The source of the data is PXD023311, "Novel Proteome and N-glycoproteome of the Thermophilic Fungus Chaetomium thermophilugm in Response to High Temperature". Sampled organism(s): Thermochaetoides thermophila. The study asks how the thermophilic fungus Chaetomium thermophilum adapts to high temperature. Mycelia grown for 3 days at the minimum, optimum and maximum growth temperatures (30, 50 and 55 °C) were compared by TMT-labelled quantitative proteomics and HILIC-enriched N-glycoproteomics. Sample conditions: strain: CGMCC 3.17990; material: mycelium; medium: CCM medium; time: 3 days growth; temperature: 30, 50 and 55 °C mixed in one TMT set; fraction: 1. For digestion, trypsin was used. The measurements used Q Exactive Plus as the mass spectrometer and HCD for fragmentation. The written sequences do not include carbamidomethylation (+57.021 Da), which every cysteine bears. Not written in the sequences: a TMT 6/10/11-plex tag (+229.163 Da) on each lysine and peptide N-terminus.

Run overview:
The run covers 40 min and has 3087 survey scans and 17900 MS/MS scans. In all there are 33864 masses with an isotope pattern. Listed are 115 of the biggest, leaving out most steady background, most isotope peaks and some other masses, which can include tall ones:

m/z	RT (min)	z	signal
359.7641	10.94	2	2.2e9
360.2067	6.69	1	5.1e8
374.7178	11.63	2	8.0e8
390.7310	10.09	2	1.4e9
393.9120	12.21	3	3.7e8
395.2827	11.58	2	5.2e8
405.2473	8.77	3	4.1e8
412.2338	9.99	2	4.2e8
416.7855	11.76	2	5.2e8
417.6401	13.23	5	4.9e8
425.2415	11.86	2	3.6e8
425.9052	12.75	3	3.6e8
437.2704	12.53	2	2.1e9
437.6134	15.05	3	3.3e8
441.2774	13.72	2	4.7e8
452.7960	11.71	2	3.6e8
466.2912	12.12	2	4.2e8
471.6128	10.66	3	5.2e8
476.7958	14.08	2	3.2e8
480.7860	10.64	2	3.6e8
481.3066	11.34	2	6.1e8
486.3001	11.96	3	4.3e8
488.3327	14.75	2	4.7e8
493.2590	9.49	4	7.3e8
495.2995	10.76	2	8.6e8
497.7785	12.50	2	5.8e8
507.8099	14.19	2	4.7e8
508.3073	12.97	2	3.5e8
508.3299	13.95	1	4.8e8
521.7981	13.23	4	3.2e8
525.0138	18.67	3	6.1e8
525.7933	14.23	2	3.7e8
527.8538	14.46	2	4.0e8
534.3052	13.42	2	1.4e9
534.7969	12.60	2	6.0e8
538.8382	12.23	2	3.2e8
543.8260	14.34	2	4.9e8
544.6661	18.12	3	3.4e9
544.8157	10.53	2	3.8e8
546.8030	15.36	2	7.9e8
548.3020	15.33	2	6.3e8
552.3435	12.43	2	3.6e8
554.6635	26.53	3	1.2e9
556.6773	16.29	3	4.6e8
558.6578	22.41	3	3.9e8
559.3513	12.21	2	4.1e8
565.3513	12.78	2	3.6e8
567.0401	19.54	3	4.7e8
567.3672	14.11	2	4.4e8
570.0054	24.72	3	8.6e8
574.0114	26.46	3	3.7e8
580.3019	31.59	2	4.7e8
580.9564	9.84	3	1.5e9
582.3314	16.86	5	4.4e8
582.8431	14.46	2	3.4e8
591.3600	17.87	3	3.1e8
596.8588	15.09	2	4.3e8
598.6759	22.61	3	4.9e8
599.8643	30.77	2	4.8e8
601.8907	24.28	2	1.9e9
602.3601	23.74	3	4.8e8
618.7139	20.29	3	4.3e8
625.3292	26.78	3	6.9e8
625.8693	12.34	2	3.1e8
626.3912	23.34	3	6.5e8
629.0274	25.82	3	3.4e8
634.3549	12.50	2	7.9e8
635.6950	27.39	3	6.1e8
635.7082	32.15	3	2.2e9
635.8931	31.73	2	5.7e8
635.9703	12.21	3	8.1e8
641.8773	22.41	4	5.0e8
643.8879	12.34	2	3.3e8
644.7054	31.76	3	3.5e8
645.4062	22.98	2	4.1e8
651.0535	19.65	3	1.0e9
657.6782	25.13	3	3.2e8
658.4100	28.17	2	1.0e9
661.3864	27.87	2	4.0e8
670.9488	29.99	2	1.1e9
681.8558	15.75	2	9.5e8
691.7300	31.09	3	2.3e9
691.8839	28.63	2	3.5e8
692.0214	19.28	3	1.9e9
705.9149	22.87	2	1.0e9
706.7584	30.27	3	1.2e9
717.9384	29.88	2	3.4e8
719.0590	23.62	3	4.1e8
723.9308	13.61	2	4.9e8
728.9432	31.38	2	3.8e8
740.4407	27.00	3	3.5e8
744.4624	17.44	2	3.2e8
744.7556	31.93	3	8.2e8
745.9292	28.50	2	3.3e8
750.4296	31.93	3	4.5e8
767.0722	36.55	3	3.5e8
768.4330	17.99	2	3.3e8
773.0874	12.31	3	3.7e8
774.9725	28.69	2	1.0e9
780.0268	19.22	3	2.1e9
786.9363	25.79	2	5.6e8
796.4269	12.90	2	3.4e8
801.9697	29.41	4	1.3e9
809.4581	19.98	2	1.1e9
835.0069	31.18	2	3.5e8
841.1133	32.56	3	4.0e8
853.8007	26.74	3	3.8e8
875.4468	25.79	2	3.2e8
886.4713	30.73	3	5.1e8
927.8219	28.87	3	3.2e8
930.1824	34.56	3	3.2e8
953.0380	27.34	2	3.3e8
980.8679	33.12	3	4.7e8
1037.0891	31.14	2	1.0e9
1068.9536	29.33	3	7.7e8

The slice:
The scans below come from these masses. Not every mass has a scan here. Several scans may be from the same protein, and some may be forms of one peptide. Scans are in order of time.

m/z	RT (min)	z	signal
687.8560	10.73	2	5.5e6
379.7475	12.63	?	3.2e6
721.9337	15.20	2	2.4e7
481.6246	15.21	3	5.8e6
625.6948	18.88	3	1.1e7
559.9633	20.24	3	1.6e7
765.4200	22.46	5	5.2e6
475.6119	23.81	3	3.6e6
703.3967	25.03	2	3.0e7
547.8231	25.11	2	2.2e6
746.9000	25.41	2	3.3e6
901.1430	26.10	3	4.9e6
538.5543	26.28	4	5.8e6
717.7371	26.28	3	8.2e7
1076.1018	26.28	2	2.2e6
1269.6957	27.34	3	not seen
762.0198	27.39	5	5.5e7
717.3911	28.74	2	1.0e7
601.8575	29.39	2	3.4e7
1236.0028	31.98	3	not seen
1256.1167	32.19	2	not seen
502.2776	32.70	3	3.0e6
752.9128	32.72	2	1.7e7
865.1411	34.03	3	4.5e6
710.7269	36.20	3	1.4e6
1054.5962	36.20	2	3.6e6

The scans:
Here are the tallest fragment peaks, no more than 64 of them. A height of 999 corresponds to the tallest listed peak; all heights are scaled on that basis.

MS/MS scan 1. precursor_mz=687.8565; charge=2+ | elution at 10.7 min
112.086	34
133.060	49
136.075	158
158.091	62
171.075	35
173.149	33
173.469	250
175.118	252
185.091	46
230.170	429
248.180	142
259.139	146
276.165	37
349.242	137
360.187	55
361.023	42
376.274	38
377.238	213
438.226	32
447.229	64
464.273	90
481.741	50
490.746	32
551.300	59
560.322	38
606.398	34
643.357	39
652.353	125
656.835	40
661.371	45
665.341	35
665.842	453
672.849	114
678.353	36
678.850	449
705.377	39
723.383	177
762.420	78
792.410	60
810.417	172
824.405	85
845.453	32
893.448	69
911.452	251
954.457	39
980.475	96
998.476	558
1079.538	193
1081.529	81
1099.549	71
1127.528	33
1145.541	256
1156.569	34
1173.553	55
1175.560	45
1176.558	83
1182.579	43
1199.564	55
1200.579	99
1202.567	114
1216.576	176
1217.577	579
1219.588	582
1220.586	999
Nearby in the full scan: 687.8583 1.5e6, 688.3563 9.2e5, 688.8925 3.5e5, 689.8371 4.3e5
Leading candidate: FSSTASTSTTR (0.99)
Annotation:
ion	m/z
y1	175.118
y2	276.165
y8	824.405
y10	998.476
b1	377.238
b2	464.273
b3	551.300
b4	652.353
b5	723.383
b6	810.417
b7	911.452
b9	1099.549
b10	1200.579
y1-17	158.091
y2-17	259.139
y3-17	360.187
y4-17	447.229
b5-18	705.377
b6-18	792.410
b7-18	893.448
b8-18	980.475
b9-18	1081.529
b10-18	1182.579
a1	349.242
precursor-18(2+)	678.850
R-17 immonium	112.086
intact tag	230.170

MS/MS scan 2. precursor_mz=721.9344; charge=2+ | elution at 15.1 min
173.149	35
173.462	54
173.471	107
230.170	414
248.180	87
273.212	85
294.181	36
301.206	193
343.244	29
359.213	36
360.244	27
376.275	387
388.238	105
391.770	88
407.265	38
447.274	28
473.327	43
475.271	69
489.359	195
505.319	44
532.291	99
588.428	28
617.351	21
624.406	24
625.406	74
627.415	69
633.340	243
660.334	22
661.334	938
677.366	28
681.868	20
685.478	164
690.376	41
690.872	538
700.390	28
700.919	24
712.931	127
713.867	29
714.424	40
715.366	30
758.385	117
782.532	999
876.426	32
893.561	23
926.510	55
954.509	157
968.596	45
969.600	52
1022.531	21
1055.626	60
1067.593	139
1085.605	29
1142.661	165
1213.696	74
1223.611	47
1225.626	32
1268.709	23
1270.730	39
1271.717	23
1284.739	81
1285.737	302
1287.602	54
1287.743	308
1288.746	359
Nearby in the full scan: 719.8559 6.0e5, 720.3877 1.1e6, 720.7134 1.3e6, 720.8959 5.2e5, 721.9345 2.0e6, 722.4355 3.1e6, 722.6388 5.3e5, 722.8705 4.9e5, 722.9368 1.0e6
Leading candidate: ASSGEPPVIK (0.99)
Annotation:
ion	m/z
y1	376.275
y2	489.359
y3	588.428
y4	685.478
y5	782.532
y5(2+)	391.770
y7	968.596
y8	1055.626
y9	1142.661
b1	301.206
b2	388.238
b3	475.271
b4	532.291
b5	661.334
b6	758.385
b8	954.509
b9	1067.593
y6-18	893.561
a1	273.212
a2	360.244
a3	447.274
a5	633.340
a8	926.510
precursor-18(2+)	712.931
internal PPV	294.181
internal PPVI	407.265
intact tag	230.170
y7 M+1	969.600

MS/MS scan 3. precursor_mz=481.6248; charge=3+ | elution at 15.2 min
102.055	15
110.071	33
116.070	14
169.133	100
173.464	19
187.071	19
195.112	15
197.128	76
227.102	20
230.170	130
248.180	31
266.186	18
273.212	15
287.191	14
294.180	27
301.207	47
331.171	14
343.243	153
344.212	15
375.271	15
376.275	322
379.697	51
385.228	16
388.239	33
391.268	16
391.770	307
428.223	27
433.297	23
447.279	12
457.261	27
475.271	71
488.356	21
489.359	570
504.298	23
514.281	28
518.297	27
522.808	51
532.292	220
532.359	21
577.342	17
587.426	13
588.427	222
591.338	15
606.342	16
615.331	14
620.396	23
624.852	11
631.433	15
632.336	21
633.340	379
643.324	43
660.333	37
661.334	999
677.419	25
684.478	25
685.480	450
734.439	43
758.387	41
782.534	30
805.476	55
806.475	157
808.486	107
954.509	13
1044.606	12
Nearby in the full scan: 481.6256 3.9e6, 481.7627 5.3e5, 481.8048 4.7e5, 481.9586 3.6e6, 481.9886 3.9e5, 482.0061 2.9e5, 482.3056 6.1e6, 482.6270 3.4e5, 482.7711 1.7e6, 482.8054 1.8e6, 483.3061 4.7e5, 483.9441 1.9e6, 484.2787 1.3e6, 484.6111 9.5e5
The same neutral mass as scan 2, in a different charge state and at about the same time. The peaks in common include that scan's b6, b8, y1, y2, y3, y4, y5 and y5(2+).
Leading candidate: ASSGEPPVIK (0.99)
Annotation:
ion	m/z
y1	376.275
y2	489.359
y3	588.427
y4	685.480
y4(2+)	343.243
y5	782.534
y5(2+)	391.770
b1	301.207
b2	388.239
b3	475.271
b4	532.292
b5	661.334
b6	758.387
b8	954.509
b3-18	457.261
b4-18	514.281
b5-18	643.324
a1	273.212
a3	447.279
a4	504.298
a5	633.340
internal PV-28	169.133
internal GE	187.071
internal PP	195.112
internal PV	197.128
internal EP	227.102
internal PPV	294.180
E immonium	102.055
intact tag	230.170

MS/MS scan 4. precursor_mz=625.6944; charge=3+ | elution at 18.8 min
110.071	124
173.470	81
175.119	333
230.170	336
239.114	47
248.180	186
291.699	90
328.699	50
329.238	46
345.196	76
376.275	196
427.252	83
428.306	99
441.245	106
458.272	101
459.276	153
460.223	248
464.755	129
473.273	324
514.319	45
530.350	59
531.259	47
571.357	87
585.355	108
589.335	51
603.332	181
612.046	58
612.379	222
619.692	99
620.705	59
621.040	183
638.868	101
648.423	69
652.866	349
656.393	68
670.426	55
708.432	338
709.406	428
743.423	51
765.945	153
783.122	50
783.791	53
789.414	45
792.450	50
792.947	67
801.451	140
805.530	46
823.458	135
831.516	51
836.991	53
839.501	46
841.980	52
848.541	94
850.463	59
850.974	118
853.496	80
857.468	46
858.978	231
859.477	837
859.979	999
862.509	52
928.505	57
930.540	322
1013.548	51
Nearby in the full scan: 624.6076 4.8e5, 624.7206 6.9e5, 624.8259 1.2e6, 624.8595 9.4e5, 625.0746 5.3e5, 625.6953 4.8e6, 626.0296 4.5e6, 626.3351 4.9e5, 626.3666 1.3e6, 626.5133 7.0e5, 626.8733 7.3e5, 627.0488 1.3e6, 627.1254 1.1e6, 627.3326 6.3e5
Leading candidate: DDAGKPYVLPSVR (0.99)
Annotation:
ion	m/z
y1	175.119
y4	458.272
y5	571.357
y6	670.426
y8	930.540
y11(2+)	708.432
y12(2+)	765.945
b1	345.196
b2	460.223
b3	531.259
b5(2+)	473.273
b7(2+)	603.332
b8(2+)	652.866
b9(2+)	709.406
b11(2+)	801.451
y4-17	441.245
b5-17	928.505
b5-17(2+)	464.755
b11-18(2+)	792.450
b12-18(2+)	841.980
precursor-18(3+)	619.692
intact tag	230.170
b11-18(2+) M+1	792.947

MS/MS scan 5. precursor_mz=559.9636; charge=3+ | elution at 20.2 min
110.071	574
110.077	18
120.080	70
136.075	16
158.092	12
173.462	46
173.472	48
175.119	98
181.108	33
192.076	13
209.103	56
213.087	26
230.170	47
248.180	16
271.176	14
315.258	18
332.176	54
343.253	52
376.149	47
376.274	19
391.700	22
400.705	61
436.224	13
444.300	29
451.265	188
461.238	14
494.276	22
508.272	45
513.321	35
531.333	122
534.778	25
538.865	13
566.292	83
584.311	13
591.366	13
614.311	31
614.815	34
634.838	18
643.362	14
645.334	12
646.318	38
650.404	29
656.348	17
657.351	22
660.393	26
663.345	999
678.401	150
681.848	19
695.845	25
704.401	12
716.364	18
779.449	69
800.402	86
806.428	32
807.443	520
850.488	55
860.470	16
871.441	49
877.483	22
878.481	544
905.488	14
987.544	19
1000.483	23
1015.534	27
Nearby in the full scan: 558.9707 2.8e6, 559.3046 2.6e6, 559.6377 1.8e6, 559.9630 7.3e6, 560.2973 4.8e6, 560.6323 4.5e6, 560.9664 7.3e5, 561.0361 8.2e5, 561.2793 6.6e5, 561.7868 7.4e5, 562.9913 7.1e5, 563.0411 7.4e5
Leading candidate: ITSFEAHPDYIR (0.99)
Annotation:
ion	m/z
y1	175.119
y3	451.265
y4	566.292
y5	663.345
y5(2+)	332.176
y6	800.402
y6(2+)	400.705
y7	871.441
y7(2+)	436.224
y8	1000.483
b1	343.253
b2	444.300
b3	531.333
b4	678.401
b5	807.443
b6	878.481
b7	1015.534
b7(2+)	508.272
b9(2+)	614.311
b10(2+)	695.845
y1-17	158.092
y2-17	271.176
y5-18	645.334
y5-17	646.318
y6-18(2+)	391.700
b3-18	513.321
b4-18	660.393
b6-18	860.470
a1	315.258
a4	650.404
a5	779.449
a6	850.488
a7	987.544
internal AH-28	181.108
internal AH	209.103
internal PD	213.087
internal PDY	376.149
H immonium	110.071
F immonium	120.080
Y immonium	136.075
intact tag	230.170
b9(2+) M+1	614.815

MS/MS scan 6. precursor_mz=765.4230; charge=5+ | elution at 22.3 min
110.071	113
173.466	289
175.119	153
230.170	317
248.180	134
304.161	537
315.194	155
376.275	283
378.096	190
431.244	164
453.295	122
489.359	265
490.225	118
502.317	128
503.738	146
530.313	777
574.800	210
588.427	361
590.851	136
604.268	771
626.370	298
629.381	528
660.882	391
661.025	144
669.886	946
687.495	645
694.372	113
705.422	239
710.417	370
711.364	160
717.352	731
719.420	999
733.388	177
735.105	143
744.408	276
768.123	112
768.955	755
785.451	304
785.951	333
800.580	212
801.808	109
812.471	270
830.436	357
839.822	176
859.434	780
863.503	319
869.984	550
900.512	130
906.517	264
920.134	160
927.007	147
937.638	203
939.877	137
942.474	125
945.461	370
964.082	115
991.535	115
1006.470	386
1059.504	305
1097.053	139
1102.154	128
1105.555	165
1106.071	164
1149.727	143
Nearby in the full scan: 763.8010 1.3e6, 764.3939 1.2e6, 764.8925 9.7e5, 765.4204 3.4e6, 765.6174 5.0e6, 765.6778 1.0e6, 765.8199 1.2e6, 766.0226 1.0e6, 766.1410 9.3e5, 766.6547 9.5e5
Leading candidate: SNVVDDM(+15.99)VEANTVLYKPGEHPDHIVVIK as its M+1 isotope (0.95)
Annotation:
ion	m/z
y1	376.275
y2	489.359
y3	588.427
y4	687.495
y5	800.580
y6	937.638
y8	1149.727
y12(2+)	785.451
y13(2+)	964.082
y15(2+)	1102.154
y15(3+)	735.105
y16(3+)	768.123
y17(3+)	801.808
y18(3+)	839.822
y19(3+)	863.503
y20(3+)	906.517
b2	431.244
b3	530.313
b4	629.381
b5	744.408
b6	859.434
b7	1006.470
b7-64	942.474
a3	502.317
internal DDM(+15.99)	378.096
H immonium	110.071
intact tag	230.170
y12(2+) M+1	785.951

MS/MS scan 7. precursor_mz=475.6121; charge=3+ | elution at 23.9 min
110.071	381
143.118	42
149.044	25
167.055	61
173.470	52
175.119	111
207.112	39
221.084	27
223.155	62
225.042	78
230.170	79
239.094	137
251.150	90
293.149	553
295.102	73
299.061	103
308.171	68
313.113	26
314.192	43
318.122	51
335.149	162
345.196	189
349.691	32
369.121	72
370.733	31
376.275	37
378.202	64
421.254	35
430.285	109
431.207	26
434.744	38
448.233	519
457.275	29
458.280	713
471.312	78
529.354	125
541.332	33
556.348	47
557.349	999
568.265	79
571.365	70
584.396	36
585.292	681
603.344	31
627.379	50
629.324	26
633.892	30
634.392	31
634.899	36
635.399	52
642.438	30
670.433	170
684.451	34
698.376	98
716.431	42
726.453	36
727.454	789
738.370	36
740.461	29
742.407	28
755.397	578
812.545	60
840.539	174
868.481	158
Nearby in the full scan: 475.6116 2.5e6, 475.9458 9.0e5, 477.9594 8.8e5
Leading candidate: DLVIGIHLCR (0.99)
Annotation:
ion	m/z
y1	175.119
y2	335.149
y3	448.233
y4	585.292
y4(2+)	293.149
y5	698.376
y5(2+)	349.691
y6	755.397
y6(2+)	378.202
y7	868.481
y7(2+)	434.744
b1	345.196
b2	458.280
b3	557.349
b4	670.433
b5	727.454
b6	840.539
y2-17	318.122
y3-17	431.207
y4-17	568.265
y6-17	738.370
a2	430.285
a3	529.354
a4	642.438
a6	812.545
internal IH-28	223.155
internal IH	251.150
internal GIH	308.171
internal IGIH	421.254
H immonium	110.071
intact tag	230.170

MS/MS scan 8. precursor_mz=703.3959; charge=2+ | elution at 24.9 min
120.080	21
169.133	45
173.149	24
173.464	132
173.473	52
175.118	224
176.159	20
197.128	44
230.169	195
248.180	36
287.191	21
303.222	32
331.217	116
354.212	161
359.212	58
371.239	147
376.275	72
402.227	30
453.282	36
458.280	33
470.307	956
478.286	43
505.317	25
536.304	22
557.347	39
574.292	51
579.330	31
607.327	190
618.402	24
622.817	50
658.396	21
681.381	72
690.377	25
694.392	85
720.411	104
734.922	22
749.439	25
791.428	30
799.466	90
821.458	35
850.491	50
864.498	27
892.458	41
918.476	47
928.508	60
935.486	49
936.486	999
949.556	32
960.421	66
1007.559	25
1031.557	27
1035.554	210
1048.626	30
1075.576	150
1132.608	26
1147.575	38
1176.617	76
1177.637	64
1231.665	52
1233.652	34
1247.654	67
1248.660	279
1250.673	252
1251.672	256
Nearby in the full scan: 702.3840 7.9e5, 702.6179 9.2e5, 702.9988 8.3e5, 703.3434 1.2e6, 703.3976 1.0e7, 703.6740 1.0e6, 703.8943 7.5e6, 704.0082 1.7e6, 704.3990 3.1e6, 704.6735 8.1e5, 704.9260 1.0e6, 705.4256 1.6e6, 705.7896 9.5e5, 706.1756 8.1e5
Leading candidate: TFELTDVPVR (0.99)
Annotation:
ion	m/z
y1	175.118
y3	371.239
y4	470.307
y7	799.466
y8	928.508
y9	1075.576
b1	331.217
b2	478.286
b3	607.327
b4	720.411
b5	821.458
b6	936.486
b7	1035.554
b8	1132.608
b9	1231.665
y3-17	354.212
y4-17	453.282
b6-18	918.476
a1	303.222
a3	579.330
a7	1007.559
precursor-18(2+)	694.392
internal VP-28	169.133
internal VP	197.128
F immonium	120.080
intact tag	230.169

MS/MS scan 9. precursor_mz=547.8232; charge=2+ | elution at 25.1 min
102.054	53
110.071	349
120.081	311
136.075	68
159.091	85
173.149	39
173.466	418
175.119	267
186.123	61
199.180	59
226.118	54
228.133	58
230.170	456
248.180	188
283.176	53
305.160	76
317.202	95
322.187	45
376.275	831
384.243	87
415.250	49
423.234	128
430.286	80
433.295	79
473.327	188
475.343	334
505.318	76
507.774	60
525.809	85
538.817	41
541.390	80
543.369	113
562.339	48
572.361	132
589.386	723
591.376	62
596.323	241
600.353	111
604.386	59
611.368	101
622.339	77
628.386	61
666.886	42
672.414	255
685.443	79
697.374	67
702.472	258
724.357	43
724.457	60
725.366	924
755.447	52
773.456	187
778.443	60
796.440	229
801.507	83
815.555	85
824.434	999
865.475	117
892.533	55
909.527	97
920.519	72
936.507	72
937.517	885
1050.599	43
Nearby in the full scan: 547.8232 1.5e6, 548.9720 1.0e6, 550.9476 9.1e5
Leading candidate: SLLETFR (0.99)
Annotation:
ion	m/z
y1	175.119
y2	322.187
y3	423.234
y6	778.443
b1	317.202
b2	430.286
b3	543.369
b4	672.414
b5	773.456
b6	920.519
y2-17	305.160
b5-18	755.447
a6	892.533
precursor-18(2+)	538.817
E immonium	102.054
F immonium	120.081
intact tag	230.170

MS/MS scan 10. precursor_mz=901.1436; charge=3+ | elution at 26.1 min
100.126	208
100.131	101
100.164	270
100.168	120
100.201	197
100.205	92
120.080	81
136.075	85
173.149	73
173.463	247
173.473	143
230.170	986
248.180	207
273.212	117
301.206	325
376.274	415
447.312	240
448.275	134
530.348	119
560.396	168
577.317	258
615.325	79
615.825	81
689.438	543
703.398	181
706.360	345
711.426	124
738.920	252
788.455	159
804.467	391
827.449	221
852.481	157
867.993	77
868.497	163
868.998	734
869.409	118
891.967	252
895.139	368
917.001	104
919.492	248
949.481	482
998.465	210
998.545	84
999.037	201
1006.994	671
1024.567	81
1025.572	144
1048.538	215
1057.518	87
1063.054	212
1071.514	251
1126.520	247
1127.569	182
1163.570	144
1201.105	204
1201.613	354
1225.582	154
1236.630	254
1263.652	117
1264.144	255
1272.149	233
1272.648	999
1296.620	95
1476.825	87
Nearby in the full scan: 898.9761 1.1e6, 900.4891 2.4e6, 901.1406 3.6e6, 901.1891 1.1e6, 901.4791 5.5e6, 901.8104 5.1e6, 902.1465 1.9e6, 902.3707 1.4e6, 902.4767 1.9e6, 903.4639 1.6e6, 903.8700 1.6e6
Leading candidate: AFEEYEQVAKEDDELAK (0.99)
Annotation:
ion	m/z
y1	376.274
y2	447.312
y3	560.396
y4	689.438
y5	804.467
y6	919.492
y7	1048.538
y8(2+)	703.398
y9	1476.825
y9(2+)	738.920
y10(2+)	788.455
y11(2+)	852.481
y12(2+)	917.001
y14(2+)	1063.054
y15(2+)	1127.569
y16(2+)	1201.105
b1	301.206
b2	448.275
b3	577.317
b4	706.360
b6	998.465
b7	1126.520
b8	1225.582
b9	1296.620
b10(2+)	827.449
b11(2+)	891.967
b12(2+)	949.481
b13(2+)	1006.994
b14(2+)	1071.514
b16(2+)	1163.570
a1	273.212
precursor-18(3+)	895.139
F immonium	120.080
Y immonium	136.075
intact tag	230.170
y16(2+) M+1	1201.613

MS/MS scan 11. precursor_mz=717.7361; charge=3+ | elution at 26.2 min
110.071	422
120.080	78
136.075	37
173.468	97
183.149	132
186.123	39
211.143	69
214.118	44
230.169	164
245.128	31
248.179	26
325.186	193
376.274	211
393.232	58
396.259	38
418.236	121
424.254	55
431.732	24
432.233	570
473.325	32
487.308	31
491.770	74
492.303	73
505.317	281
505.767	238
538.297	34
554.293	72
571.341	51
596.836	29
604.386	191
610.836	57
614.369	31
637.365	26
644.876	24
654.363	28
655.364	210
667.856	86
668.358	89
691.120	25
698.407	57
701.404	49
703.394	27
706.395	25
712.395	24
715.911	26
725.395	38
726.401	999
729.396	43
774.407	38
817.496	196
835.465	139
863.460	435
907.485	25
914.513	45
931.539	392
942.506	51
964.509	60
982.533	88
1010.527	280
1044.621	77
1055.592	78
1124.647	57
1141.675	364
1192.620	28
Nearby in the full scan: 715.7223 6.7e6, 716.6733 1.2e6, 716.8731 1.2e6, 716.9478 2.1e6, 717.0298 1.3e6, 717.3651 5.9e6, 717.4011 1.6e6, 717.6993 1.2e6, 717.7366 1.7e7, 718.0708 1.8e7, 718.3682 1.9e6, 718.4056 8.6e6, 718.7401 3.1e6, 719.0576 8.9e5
Leading candidate: YVYAHFPINVNVEK (0.99)
Annotation:
ion	m/z
y1	376.274
y2	505.317
y3	604.386
y5	817.496
y6	931.539
y7	1044.621
y8	1141.675
y8(2+)	571.341
y9(2+)	644.876
b1	393.232
b2	492.303
b3	655.364
b4	726.401
b5	863.460
b5(2+)	432.233
b6	1010.527
b6(2+)	505.767
b7(2+)	554.293
b8(2+)	610.836
b9(2+)	667.856
b11(2+)	774.407
y2-18	487.308
y4-17	701.404
y6-17	914.513
y8-17	1124.647
a4	698.407
a5	835.465
a6	982.533
internal PI-28	183.149
internal NV-28	186.123
internal PI	211.143
internal NV	214.118
internal FP	245.128
internal PIN	325.186
internal PINV	424.254
internal PINVN	538.297
internal PINVNV	637.365
H immonium	110.071
F immonium	120.080
Y immonium	136.075
intact tag	230.169
b9(2+) M+1	668.358

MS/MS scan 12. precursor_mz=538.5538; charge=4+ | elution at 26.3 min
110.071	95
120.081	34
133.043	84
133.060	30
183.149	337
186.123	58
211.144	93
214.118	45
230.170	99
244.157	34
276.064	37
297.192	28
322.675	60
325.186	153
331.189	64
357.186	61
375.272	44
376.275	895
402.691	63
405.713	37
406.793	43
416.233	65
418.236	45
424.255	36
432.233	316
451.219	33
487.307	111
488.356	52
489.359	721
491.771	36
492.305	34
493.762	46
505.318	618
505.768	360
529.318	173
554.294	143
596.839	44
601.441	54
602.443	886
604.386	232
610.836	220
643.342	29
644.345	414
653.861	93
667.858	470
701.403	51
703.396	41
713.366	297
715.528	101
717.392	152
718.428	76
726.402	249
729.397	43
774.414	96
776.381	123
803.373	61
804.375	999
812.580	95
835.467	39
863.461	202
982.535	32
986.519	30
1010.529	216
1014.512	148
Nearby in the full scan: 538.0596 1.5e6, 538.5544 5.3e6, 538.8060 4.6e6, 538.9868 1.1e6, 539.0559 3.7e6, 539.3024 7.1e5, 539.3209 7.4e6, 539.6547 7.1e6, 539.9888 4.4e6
The same neutral mass as scan 11, at another charge and at about the same time. Recurring here: scan 11's b6(2+), b7(2+), b8(2+), b9(2+), b11(2+), y1, y2 and y3.
Leading candidate: YVYAHFPINVNVEK (0.99)
Annotation:
ion	m/z
y1	376.275
y2	505.318
y3	604.386
y4	718.428
b2	492.305
b4	726.402
b5	863.461
b5(2+)	432.233
b6	1010.529
b6(2+)	505.768
b7(2+)	554.294
b8(2+)	610.836
b9(2+)	667.858
b10(2+)	717.392
b11(2+)	774.414
y2-18	487.307
y2-18(2+)	244.157
y4-17	701.403
a5	835.467
a6	982.535
internal PI-28	183.149
internal NV-28	186.123
internal PI	211.144
internal NV	214.118
internal PIN	325.186
internal PINV	424.255
H immonium	110.071
F immonium	120.081
intact tag	230.170
Probably co-isolated: DAIDCPILIK (3+, m/z 539.32): b2 416.233, y2 489.359, b3 529.318, y3 602.443, b4 644.345, y4 715.528, b5 804.375, y5 812.580, b7 1014.512

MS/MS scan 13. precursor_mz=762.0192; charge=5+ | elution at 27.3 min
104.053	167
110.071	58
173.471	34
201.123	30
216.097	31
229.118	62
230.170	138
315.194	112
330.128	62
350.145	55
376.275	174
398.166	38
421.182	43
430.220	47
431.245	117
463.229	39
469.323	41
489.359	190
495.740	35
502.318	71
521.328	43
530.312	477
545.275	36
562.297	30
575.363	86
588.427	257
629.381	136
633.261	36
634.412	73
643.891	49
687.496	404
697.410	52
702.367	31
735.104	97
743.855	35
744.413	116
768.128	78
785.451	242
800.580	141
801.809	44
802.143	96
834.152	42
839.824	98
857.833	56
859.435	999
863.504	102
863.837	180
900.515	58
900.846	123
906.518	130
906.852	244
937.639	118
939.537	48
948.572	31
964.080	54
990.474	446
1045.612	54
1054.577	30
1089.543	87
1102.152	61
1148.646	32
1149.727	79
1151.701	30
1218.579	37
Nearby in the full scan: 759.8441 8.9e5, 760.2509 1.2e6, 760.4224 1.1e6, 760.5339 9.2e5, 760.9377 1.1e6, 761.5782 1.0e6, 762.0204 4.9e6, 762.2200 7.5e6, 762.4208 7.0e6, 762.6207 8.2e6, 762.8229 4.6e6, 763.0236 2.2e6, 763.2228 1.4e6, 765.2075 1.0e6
Leading candidate: SNVVDDMVEANTVLYKPGEHPDHIVVIK (0.99)
Annotation:
ion	m/z
y1	376.275
y2	489.359
y3	588.427
y4	687.496
y5	800.580
y6	937.639
y6(2+)	469.323
y8	1149.727
y8(2+)	575.363
y9(2+)	643.891
y12(2+)	785.451
y13(2+)	964.080
y14(2+)	1045.612
y14(3+)	697.410
y15(2+)	1102.152
y15(3+)	735.104
y16(3+)	768.128
y17(3+)	801.809
y18(3+)	839.824
y19(3+)	863.504
y20(3+)	906.518
y21(3+)	939.537
b2	431.245
b3	530.312
b4	629.381
b5	744.413
b6	859.435
b7	990.474
b8	1089.543
b9	1218.579
a3	502.318
internal TV	201.123
internal NT	216.097
internal VE	229.118
internal VDD	330.128
internal HPD	350.145
internal PGEH	421.182
internal PDHI	463.229
internal YK	521.328
internal PDHIV	562.297
internal PGEHPD	633.261
internal LYK	634.412
M immonium	104.053
H immonium	110.071
intact tag	230.170
y17(3+) M+1	802.143
y19(3+) M+1	863.837
y20(3+) M+1	906.852

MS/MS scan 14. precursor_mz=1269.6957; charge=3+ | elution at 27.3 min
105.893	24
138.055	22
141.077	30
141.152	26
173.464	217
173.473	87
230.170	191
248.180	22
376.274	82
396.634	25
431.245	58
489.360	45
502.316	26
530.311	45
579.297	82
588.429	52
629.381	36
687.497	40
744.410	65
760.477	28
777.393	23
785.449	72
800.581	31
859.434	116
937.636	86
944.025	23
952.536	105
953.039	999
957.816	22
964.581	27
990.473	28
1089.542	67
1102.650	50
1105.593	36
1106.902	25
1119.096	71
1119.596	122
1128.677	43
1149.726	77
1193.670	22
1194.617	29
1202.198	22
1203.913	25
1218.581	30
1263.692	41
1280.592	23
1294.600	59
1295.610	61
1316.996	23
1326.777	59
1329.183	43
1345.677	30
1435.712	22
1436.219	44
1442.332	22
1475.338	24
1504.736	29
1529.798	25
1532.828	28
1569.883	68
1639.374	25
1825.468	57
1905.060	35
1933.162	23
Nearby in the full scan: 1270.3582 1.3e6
Leading candidate: SNVVDDMVEANTVLYKPGEHPDHIVVIK as its M+1 isotope (0.90)
Annotation:
ion	m/z
y1	376.274
y2	489.360
y3	588.429
y4	687.497
y5	800.581
y6	937.636
y8	1149.726
y12	1569.883
y12(2+)	785.449
y17(2+)	1202.198
b2	431.245
b3	530.311
b4	629.381
b5	744.410
b6	859.434
b7	990.473
b8	1089.542
b9	1218.581
b12	1504.736
b16(2+)	1119.096
b20(2+)	1329.183
a3	502.316
precursor-17(3+)	1263.692
intact tag	230.170
b16(2+) M+1	1119.596

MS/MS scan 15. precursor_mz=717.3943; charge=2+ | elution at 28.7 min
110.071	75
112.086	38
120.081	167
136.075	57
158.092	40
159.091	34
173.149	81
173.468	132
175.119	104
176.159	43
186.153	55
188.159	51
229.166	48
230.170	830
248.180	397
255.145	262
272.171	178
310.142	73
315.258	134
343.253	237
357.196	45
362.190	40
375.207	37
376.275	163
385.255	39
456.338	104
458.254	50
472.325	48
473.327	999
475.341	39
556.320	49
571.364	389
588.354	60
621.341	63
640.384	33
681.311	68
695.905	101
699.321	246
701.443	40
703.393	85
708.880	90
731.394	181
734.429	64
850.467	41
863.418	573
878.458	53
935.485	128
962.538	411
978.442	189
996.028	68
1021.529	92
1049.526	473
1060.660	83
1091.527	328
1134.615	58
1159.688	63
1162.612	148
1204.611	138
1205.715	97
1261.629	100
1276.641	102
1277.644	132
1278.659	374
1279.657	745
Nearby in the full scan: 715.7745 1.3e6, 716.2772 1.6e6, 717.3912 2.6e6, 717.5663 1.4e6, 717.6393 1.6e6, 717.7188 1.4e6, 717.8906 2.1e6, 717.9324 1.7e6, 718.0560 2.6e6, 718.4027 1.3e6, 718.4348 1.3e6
Leading candidate: LLDCFGNIPR (0.99)
Annotation:
ion	m/z
y1	175.119
y2	272.171
y3	385.255
y5	556.320
y6	703.393
y7	863.418
y8	978.442
y9	1091.527
b1	343.253
b2	456.338
b3	571.364
b4	731.394
b5	878.458
b6	935.485
b7	1049.526
b8	1162.612
y1-17	158.092
y2-17	255.145
a1	315.258
a5	850.467
a7	1021.529
a8	1134.615
precursor-17(2+)	708.880
R-17 immonium	112.086
F immonium	120.081
intact tag	230.170

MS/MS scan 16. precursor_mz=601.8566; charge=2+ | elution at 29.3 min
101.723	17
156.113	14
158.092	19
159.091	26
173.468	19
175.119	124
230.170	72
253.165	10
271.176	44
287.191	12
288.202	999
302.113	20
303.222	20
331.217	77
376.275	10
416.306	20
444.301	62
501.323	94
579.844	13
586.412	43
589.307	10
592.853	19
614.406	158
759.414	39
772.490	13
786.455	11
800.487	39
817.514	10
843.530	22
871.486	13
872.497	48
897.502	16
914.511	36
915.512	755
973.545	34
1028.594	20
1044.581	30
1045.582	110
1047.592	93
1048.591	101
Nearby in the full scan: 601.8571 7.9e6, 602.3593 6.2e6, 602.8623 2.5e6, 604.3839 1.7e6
Leading candidate: TIGIWDIR (0.99)
Annotation:
ion	m/z
y1	175.119
y2	288.202
y4	589.307
y6	759.414
y7	872.497
b1	331.217
b2	444.301
b3	501.323
b4	614.406
b5	800.487
b6	915.512
b7	1028.594
y1-17	158.092
y2-17	271.176
b6-18	897.502
a1	303.222
a2	416.306
a4	586.412
a5	772.490
precursor-18(2+)	592.853
internal WD	302.113
W immonium	159.091
intact tag	230.170

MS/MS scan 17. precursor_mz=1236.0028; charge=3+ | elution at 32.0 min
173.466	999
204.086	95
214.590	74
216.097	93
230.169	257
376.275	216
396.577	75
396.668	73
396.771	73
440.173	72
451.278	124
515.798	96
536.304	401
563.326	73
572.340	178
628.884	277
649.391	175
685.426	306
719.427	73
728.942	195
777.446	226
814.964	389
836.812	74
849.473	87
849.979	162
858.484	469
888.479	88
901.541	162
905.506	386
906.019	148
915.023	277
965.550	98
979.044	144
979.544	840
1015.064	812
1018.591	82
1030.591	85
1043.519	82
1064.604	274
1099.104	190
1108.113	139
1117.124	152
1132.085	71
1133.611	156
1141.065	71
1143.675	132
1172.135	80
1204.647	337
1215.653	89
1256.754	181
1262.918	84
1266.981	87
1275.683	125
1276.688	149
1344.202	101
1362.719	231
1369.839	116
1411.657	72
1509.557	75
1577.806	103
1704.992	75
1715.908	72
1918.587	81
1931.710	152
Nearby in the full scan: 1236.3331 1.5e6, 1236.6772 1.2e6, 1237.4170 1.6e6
Leading candidate: AQKDELILSGN(+0.98)SLEAVSQSAADIQQICK as its M+1 isotope (0.90)
Annotation:
ion	m/z
y1	376.275
y2	536.304
y3	649.391
y4	777.446
y5	905.506
y6	1018.591
y7	1133.611
y8	1204.647
y9	1275.683
y10	1362.719
y12	1577.806
b4	901.541
b4(2+)	451.278
b5	1030.591
b5(2+)	515.798
b6	1143.675
b6(2+)	572.340
b7	1256.754
b7(2+)	628.884
b8	1369.839
b8(2+)	685.426
b9(2+)	728.942
b11(2+)	814.964
b12(2+)	858.484
b13(2+)	915.023
b14(2+)	979.544
b15(2+)	1015.064
b16(2+)	1064.604
b17(2+)	1108.113
b18(2+)	1172.135
b19(2+)	1215.653
b22(2+)	1344.202
y5-17	888.479
b12-18(2+)	849.473
b13-18(2+)	906.019
b17-18(2+)	1099.104
internal SQ	216.097
intact tag	230.169
b12-18(2+) M+1	849.979
y9 M+1	1276.688

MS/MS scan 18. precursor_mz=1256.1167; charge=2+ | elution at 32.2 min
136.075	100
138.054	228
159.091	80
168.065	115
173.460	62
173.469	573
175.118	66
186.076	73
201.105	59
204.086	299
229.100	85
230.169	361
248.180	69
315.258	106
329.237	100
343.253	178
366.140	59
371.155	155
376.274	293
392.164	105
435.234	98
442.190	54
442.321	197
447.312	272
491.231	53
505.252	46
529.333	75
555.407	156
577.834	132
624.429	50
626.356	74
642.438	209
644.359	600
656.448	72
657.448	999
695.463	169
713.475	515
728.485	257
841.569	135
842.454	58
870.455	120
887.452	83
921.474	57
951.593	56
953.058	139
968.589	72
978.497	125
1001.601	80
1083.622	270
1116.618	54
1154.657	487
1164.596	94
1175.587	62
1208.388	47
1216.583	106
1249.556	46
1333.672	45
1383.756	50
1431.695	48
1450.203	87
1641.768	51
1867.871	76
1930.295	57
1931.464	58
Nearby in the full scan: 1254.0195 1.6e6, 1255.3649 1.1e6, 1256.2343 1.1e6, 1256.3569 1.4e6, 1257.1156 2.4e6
Leading candidate: IWDPEPVNDSNQPVWCLGR (0.90)
Annotation:
ion	m/z
y1	175.118
y4	505.252
y7	887.452
y10	1216.583
y14	1641.768
y16	1867.871
b1	343.253
b2	529.333
b3	644.359
b5	870.455
a1	315.258
a5	842.454
W immonium	159.091
intact tag	230.169

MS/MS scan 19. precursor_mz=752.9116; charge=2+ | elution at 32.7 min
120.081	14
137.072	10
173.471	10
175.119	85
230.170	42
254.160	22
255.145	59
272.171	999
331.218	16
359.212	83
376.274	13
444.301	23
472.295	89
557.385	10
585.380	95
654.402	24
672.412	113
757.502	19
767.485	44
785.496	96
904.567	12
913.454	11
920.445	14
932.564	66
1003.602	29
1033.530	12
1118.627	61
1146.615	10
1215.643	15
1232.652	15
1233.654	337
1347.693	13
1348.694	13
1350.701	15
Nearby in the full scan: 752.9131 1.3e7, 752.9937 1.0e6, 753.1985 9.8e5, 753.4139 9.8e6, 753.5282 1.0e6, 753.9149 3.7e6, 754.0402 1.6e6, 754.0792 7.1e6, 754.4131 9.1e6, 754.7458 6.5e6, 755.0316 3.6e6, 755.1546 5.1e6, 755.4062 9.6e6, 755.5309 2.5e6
Leading candidate: EILSLFADDPR (0.99)
Annotation:
ion	m/z
y1	175.119
y2	272.171
y8	920.445
y9	1033.530
y10	1146.615
b1	359.212
b2	472.295
b3	585.380
b4	672.412
b5	785.496
b6	932.564
b7	1003.602
b8	1118.627
b9	1233.654
y2-18	254.160
y2-17	255.145
b4-18	654.402
b5-18	767.485
b9-18	1215.643
a1	331.218
a2	444.301
a3	557.385
a5	757.502
a6	904.567
F immonium	120.081
intact tag	230.170

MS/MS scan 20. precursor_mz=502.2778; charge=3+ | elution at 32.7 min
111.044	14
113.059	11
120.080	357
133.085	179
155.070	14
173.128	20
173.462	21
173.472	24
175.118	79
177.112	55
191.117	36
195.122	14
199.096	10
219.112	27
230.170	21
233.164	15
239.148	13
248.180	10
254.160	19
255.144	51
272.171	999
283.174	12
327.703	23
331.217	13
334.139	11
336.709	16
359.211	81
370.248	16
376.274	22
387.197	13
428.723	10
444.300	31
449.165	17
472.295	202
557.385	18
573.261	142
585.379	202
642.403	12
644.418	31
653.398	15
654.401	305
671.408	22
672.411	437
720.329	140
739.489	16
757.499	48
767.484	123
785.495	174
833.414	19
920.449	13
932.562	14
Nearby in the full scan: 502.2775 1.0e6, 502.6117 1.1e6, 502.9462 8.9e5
The same neutral mass as scan 19, in a different charge state and at about the same time. Recurring here: that scan's b2, b3, b4, b5, b6, y1, y2 and y8.
Leading candidate: EILSLFADDPR (0.99)
Annotation:
ion	m/z
y1	175.118
y2	272.171
y3	387.197
y5	573.261
y6	720.329
y7	833.414
y8	920.449
b1	359.211
b2	472.295
b3	585.379
b4	672.411
b5	785.495
b6	932.562
y2-18	254.160
y2-17	255.144
b4-18	654.401
b5-18	767.484
a1	331.217
a2	444.300
a3	557.385
a4	644.418
a5	757.499
internal FA-28	191.117
internal FA	219.112
internal FAD	334.139
internal FADD	449.165
F immonium	120.080
intact tag	230.170

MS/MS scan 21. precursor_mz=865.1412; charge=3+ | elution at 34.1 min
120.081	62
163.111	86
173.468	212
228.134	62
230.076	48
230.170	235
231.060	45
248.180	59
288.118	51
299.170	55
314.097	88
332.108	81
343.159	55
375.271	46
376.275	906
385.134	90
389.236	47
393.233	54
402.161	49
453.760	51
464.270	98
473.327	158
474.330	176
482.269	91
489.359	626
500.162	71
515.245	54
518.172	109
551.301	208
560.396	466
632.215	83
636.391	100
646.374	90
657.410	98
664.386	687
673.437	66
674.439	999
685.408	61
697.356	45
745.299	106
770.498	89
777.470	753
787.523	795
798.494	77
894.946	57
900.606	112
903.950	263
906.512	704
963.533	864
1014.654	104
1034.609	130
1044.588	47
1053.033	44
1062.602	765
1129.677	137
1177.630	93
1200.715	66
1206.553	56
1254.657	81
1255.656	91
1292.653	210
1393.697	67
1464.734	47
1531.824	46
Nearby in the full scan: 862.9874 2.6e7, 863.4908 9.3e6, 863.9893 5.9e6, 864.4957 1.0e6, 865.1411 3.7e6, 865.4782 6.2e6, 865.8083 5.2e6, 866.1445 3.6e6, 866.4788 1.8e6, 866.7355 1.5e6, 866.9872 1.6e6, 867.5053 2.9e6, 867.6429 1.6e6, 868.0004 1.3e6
Leading candidate: YASIIEGVN(+0.98)DTADNLLNAIK (0.99)
Annotation:
ion	m/z
y1	376.275
y2	489.359
y3	560.396
y4	674.439
y5	787.523
y6	900.606
y7	1014.654
y8	1129.677
y9	1200.715
y12	1531.824
b1	393.233
b2	464.270
b3	551.301
b4	664.386
b5	777.470
b6	906.512
b7	963.533
b8	1062.602
b9	1177.630
b10	1292.653
b11	1393.697
b12	1464.734
y4-17	657.410
y5-17	770.498
b4-18	646.374
b8-18	1044.588
a4	636.391
a8	1034.609
internal NL	228.134
internal DN	230.076
internal N(+0.98)D	231.060
internal DTA	288.118
internal LNA	299.170
internal N(+0.98)DT-18	314.097
internal N(+0.98)DT	332.108
internal DNL	343.159
internal TADN	402.161
intact tag	230.170

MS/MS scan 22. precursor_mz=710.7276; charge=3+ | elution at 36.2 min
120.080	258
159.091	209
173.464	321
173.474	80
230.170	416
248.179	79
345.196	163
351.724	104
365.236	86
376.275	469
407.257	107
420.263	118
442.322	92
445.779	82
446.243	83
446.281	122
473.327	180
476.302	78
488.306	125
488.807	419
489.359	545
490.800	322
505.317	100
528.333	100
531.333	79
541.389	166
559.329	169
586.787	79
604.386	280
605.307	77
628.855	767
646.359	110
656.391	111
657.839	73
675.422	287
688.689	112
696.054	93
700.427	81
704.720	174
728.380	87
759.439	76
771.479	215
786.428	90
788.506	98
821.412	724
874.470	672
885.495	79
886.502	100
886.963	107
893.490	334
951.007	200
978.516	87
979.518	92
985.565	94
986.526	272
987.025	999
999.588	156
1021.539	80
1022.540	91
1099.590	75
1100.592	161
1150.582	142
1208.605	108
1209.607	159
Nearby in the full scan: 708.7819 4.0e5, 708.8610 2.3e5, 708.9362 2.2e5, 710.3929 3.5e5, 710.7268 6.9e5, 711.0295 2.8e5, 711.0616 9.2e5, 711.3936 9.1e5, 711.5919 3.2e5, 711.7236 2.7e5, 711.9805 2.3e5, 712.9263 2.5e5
Leading candidate: unknown

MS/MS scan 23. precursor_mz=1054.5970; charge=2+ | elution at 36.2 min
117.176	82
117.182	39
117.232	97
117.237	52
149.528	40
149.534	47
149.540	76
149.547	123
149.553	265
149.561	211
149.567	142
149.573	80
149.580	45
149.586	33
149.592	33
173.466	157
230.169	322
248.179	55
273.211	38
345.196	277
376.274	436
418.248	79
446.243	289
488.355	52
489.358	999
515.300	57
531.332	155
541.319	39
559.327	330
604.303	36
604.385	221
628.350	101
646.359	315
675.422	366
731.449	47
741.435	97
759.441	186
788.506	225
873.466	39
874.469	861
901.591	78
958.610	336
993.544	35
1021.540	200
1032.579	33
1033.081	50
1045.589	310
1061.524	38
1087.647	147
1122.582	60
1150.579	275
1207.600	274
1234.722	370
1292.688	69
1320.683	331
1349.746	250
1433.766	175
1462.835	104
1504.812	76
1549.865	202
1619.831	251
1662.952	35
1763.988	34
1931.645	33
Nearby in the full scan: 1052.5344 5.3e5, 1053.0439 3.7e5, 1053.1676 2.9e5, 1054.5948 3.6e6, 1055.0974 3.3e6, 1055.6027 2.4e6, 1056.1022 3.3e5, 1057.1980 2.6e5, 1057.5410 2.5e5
Leading candidate: DTISLDFEGLIADIK (0.99)
Annotation:
ion	m/z
y1	376.274
y2	489.358
y3	604.385
y4	675.422
y5	788.506
y6	901.591
y7	958.610
y8	1087.647
y9	1234.722
y10	1349.746
y11	1462.835
y12	1549.865
y13	1662.952
y14	1763.988
b1	345.196
b2	446.243
b3	559.327
b4	646.359
b5	759.441
b6	874.469
b7	1021.540
b8	1150.579
b9	1207.600
b10	1320.683
b11	1433.766
b12	1504.812
b13	1619.831
b3-18	541.319
b4-18	628.350
b5-18	741.435
a2	418.248
a3	531.332
a5	731.449
a7	993.544
a8	1122.582
a10	1292.688
precursor-18(2+)	1045.589
intact tag	230.169

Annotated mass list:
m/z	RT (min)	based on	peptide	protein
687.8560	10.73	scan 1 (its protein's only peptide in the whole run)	FSSTASTSTTR	WW domain-containing protein (G0SBJ9) (rests on one peptide)
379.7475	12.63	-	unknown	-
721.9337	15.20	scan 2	ASSGEPPVIK	Histone-binding protein RBBP4-like N-terminal domain-containing protein (G0S7Q9)
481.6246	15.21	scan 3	ASSGEPPVIK	Histone-binding protein RBBP4-like N-terminal domain-containing protein (G0S7Q9)
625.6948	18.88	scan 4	DDAGKPYVLPSVR	Aspartate aminotransferase (G0RYU4)
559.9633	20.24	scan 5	ITSFEAHPDYIR	Coatomer subunit beta' (G0S7Y9)
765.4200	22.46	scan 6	SNVVDDM(+15.99)VEANTVLYKPGEHPDHIVVIK as its M+1 isotope	inositol-3-phosphate synthase (G0SDP4)
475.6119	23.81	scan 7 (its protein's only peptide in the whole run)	DLVIGIHLCR	Cobalamin-independent methionine synthase MetE C-terminal/archaeal domain-containing protein (G0S313) (rests on one peptide)
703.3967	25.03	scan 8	TFELTDVPVR	Coatomer subunit beta' (G0S7Y9)
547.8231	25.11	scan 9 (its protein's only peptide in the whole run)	SLLETFR	Putative ARF guanine-nucleotide exchange factor (G0S629) (rests on one peptide)
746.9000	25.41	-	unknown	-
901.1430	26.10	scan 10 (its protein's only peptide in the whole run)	AFEEYEQVAKEDDELAK	Uncharacterized protein (G0SA59) (rests on one peptide)
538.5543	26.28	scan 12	YVYAHFPINVNVEK	60S ribosomal protein l9-like protein (G0S0E5)
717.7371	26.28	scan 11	YVYAHFPINVNVEK	60S ribosomal protein l9-like protein (G0S0E5)
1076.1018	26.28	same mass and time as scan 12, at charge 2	YVYAHFPINVNVEK	60S ribosomal protein l9-like protein (G0S0E5)
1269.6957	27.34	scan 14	SNVVDDMVEANTVLYKPGEHPDHIVVIK as its M+1 isotope	inositol-3-phosphate synthase (G0SDP4)
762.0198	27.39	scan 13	SNVVDDMVEANTVLYKPGEHPDHIVVIK	inositol-3-phosphate synthase (G0SDP4)
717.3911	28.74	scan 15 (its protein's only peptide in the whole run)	LLDCFGNIPR	Uncharacterized protein (G0S371) (rests on one peptide)
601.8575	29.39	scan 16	TIGIWDIR	Histone-binding protein RBBP4-like N-terminal domain-containing protein (G0S7Q9)
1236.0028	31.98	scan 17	AQKDELILSGN(+0.98)SLEAVSQSAADIQQICK as its M+1 isotope	60S ribosomal protein l9-like protein (G0S0E5)
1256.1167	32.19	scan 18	IWDPEPVNDSNQPVWCLGR	Cysteine protease (G0SAY4)
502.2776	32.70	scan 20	EILSLFADDPR	Cysteine protease (G0SAY4)
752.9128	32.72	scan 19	EILSLFADDPR	Cysteine protease (G0SAY4)
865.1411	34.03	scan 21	YASIIEGVN(+0.98)DTADNLLNAIK	inositol-3-phosphate synthase (G0SDP4)
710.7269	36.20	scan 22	unknown	-
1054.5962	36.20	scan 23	DTISLDFEGLIADIK	Aspartate aminotransferase (G0RYU4)

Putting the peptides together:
- Scans 2, 3 and 16: 2 peptides of Histone-binding protein RBBP4-like N-terminal domain-containing protein (CTHT_0028490, G0S7Q9, Chaetomium thermophilum). These scans cover residues 122-131 and 311-318 of its 439 residues.
- Scans 4 and 23: 2 peptides of Aspartate aminotransferase (CTHT_0000600, G0RYU4, Chaetomium thermophilum). These scans cover residues 62-74 and 176-190 of its 421 residues.
- Scans 5 and 8: 2 peptides of Coatomer subunit beta' (CTHT_0037490, G0S7Y9, Chaetomium thermophilum). These scans cover residues 50-59 and 90-101 of its 833 residues.
- Scans 6, 13, 14 and 21: 2 peptides of inositol-3-phosphate synthase (CTHT_0052500, G0SDP4, Chaetomium thermophilum). These scans cover residues 272-291 and 396-423 of its 552 residues.
- Scans 11, 12 and 17: 2 peptides of 60S ribosomal protein l9-like protein (CTHT_0009740, G0S0E5, Chaetomium thermophilum). These scans cover residues 129-142 and 178-205 of its 229 residues.
- Scans 18, 19 and 20: 2 peptides of Cysteine protease (CTHT_0048230, G0SAY4, Chaetomium thermophilum). These scans cover residues 42-60 and 244-254 of its 494 residues.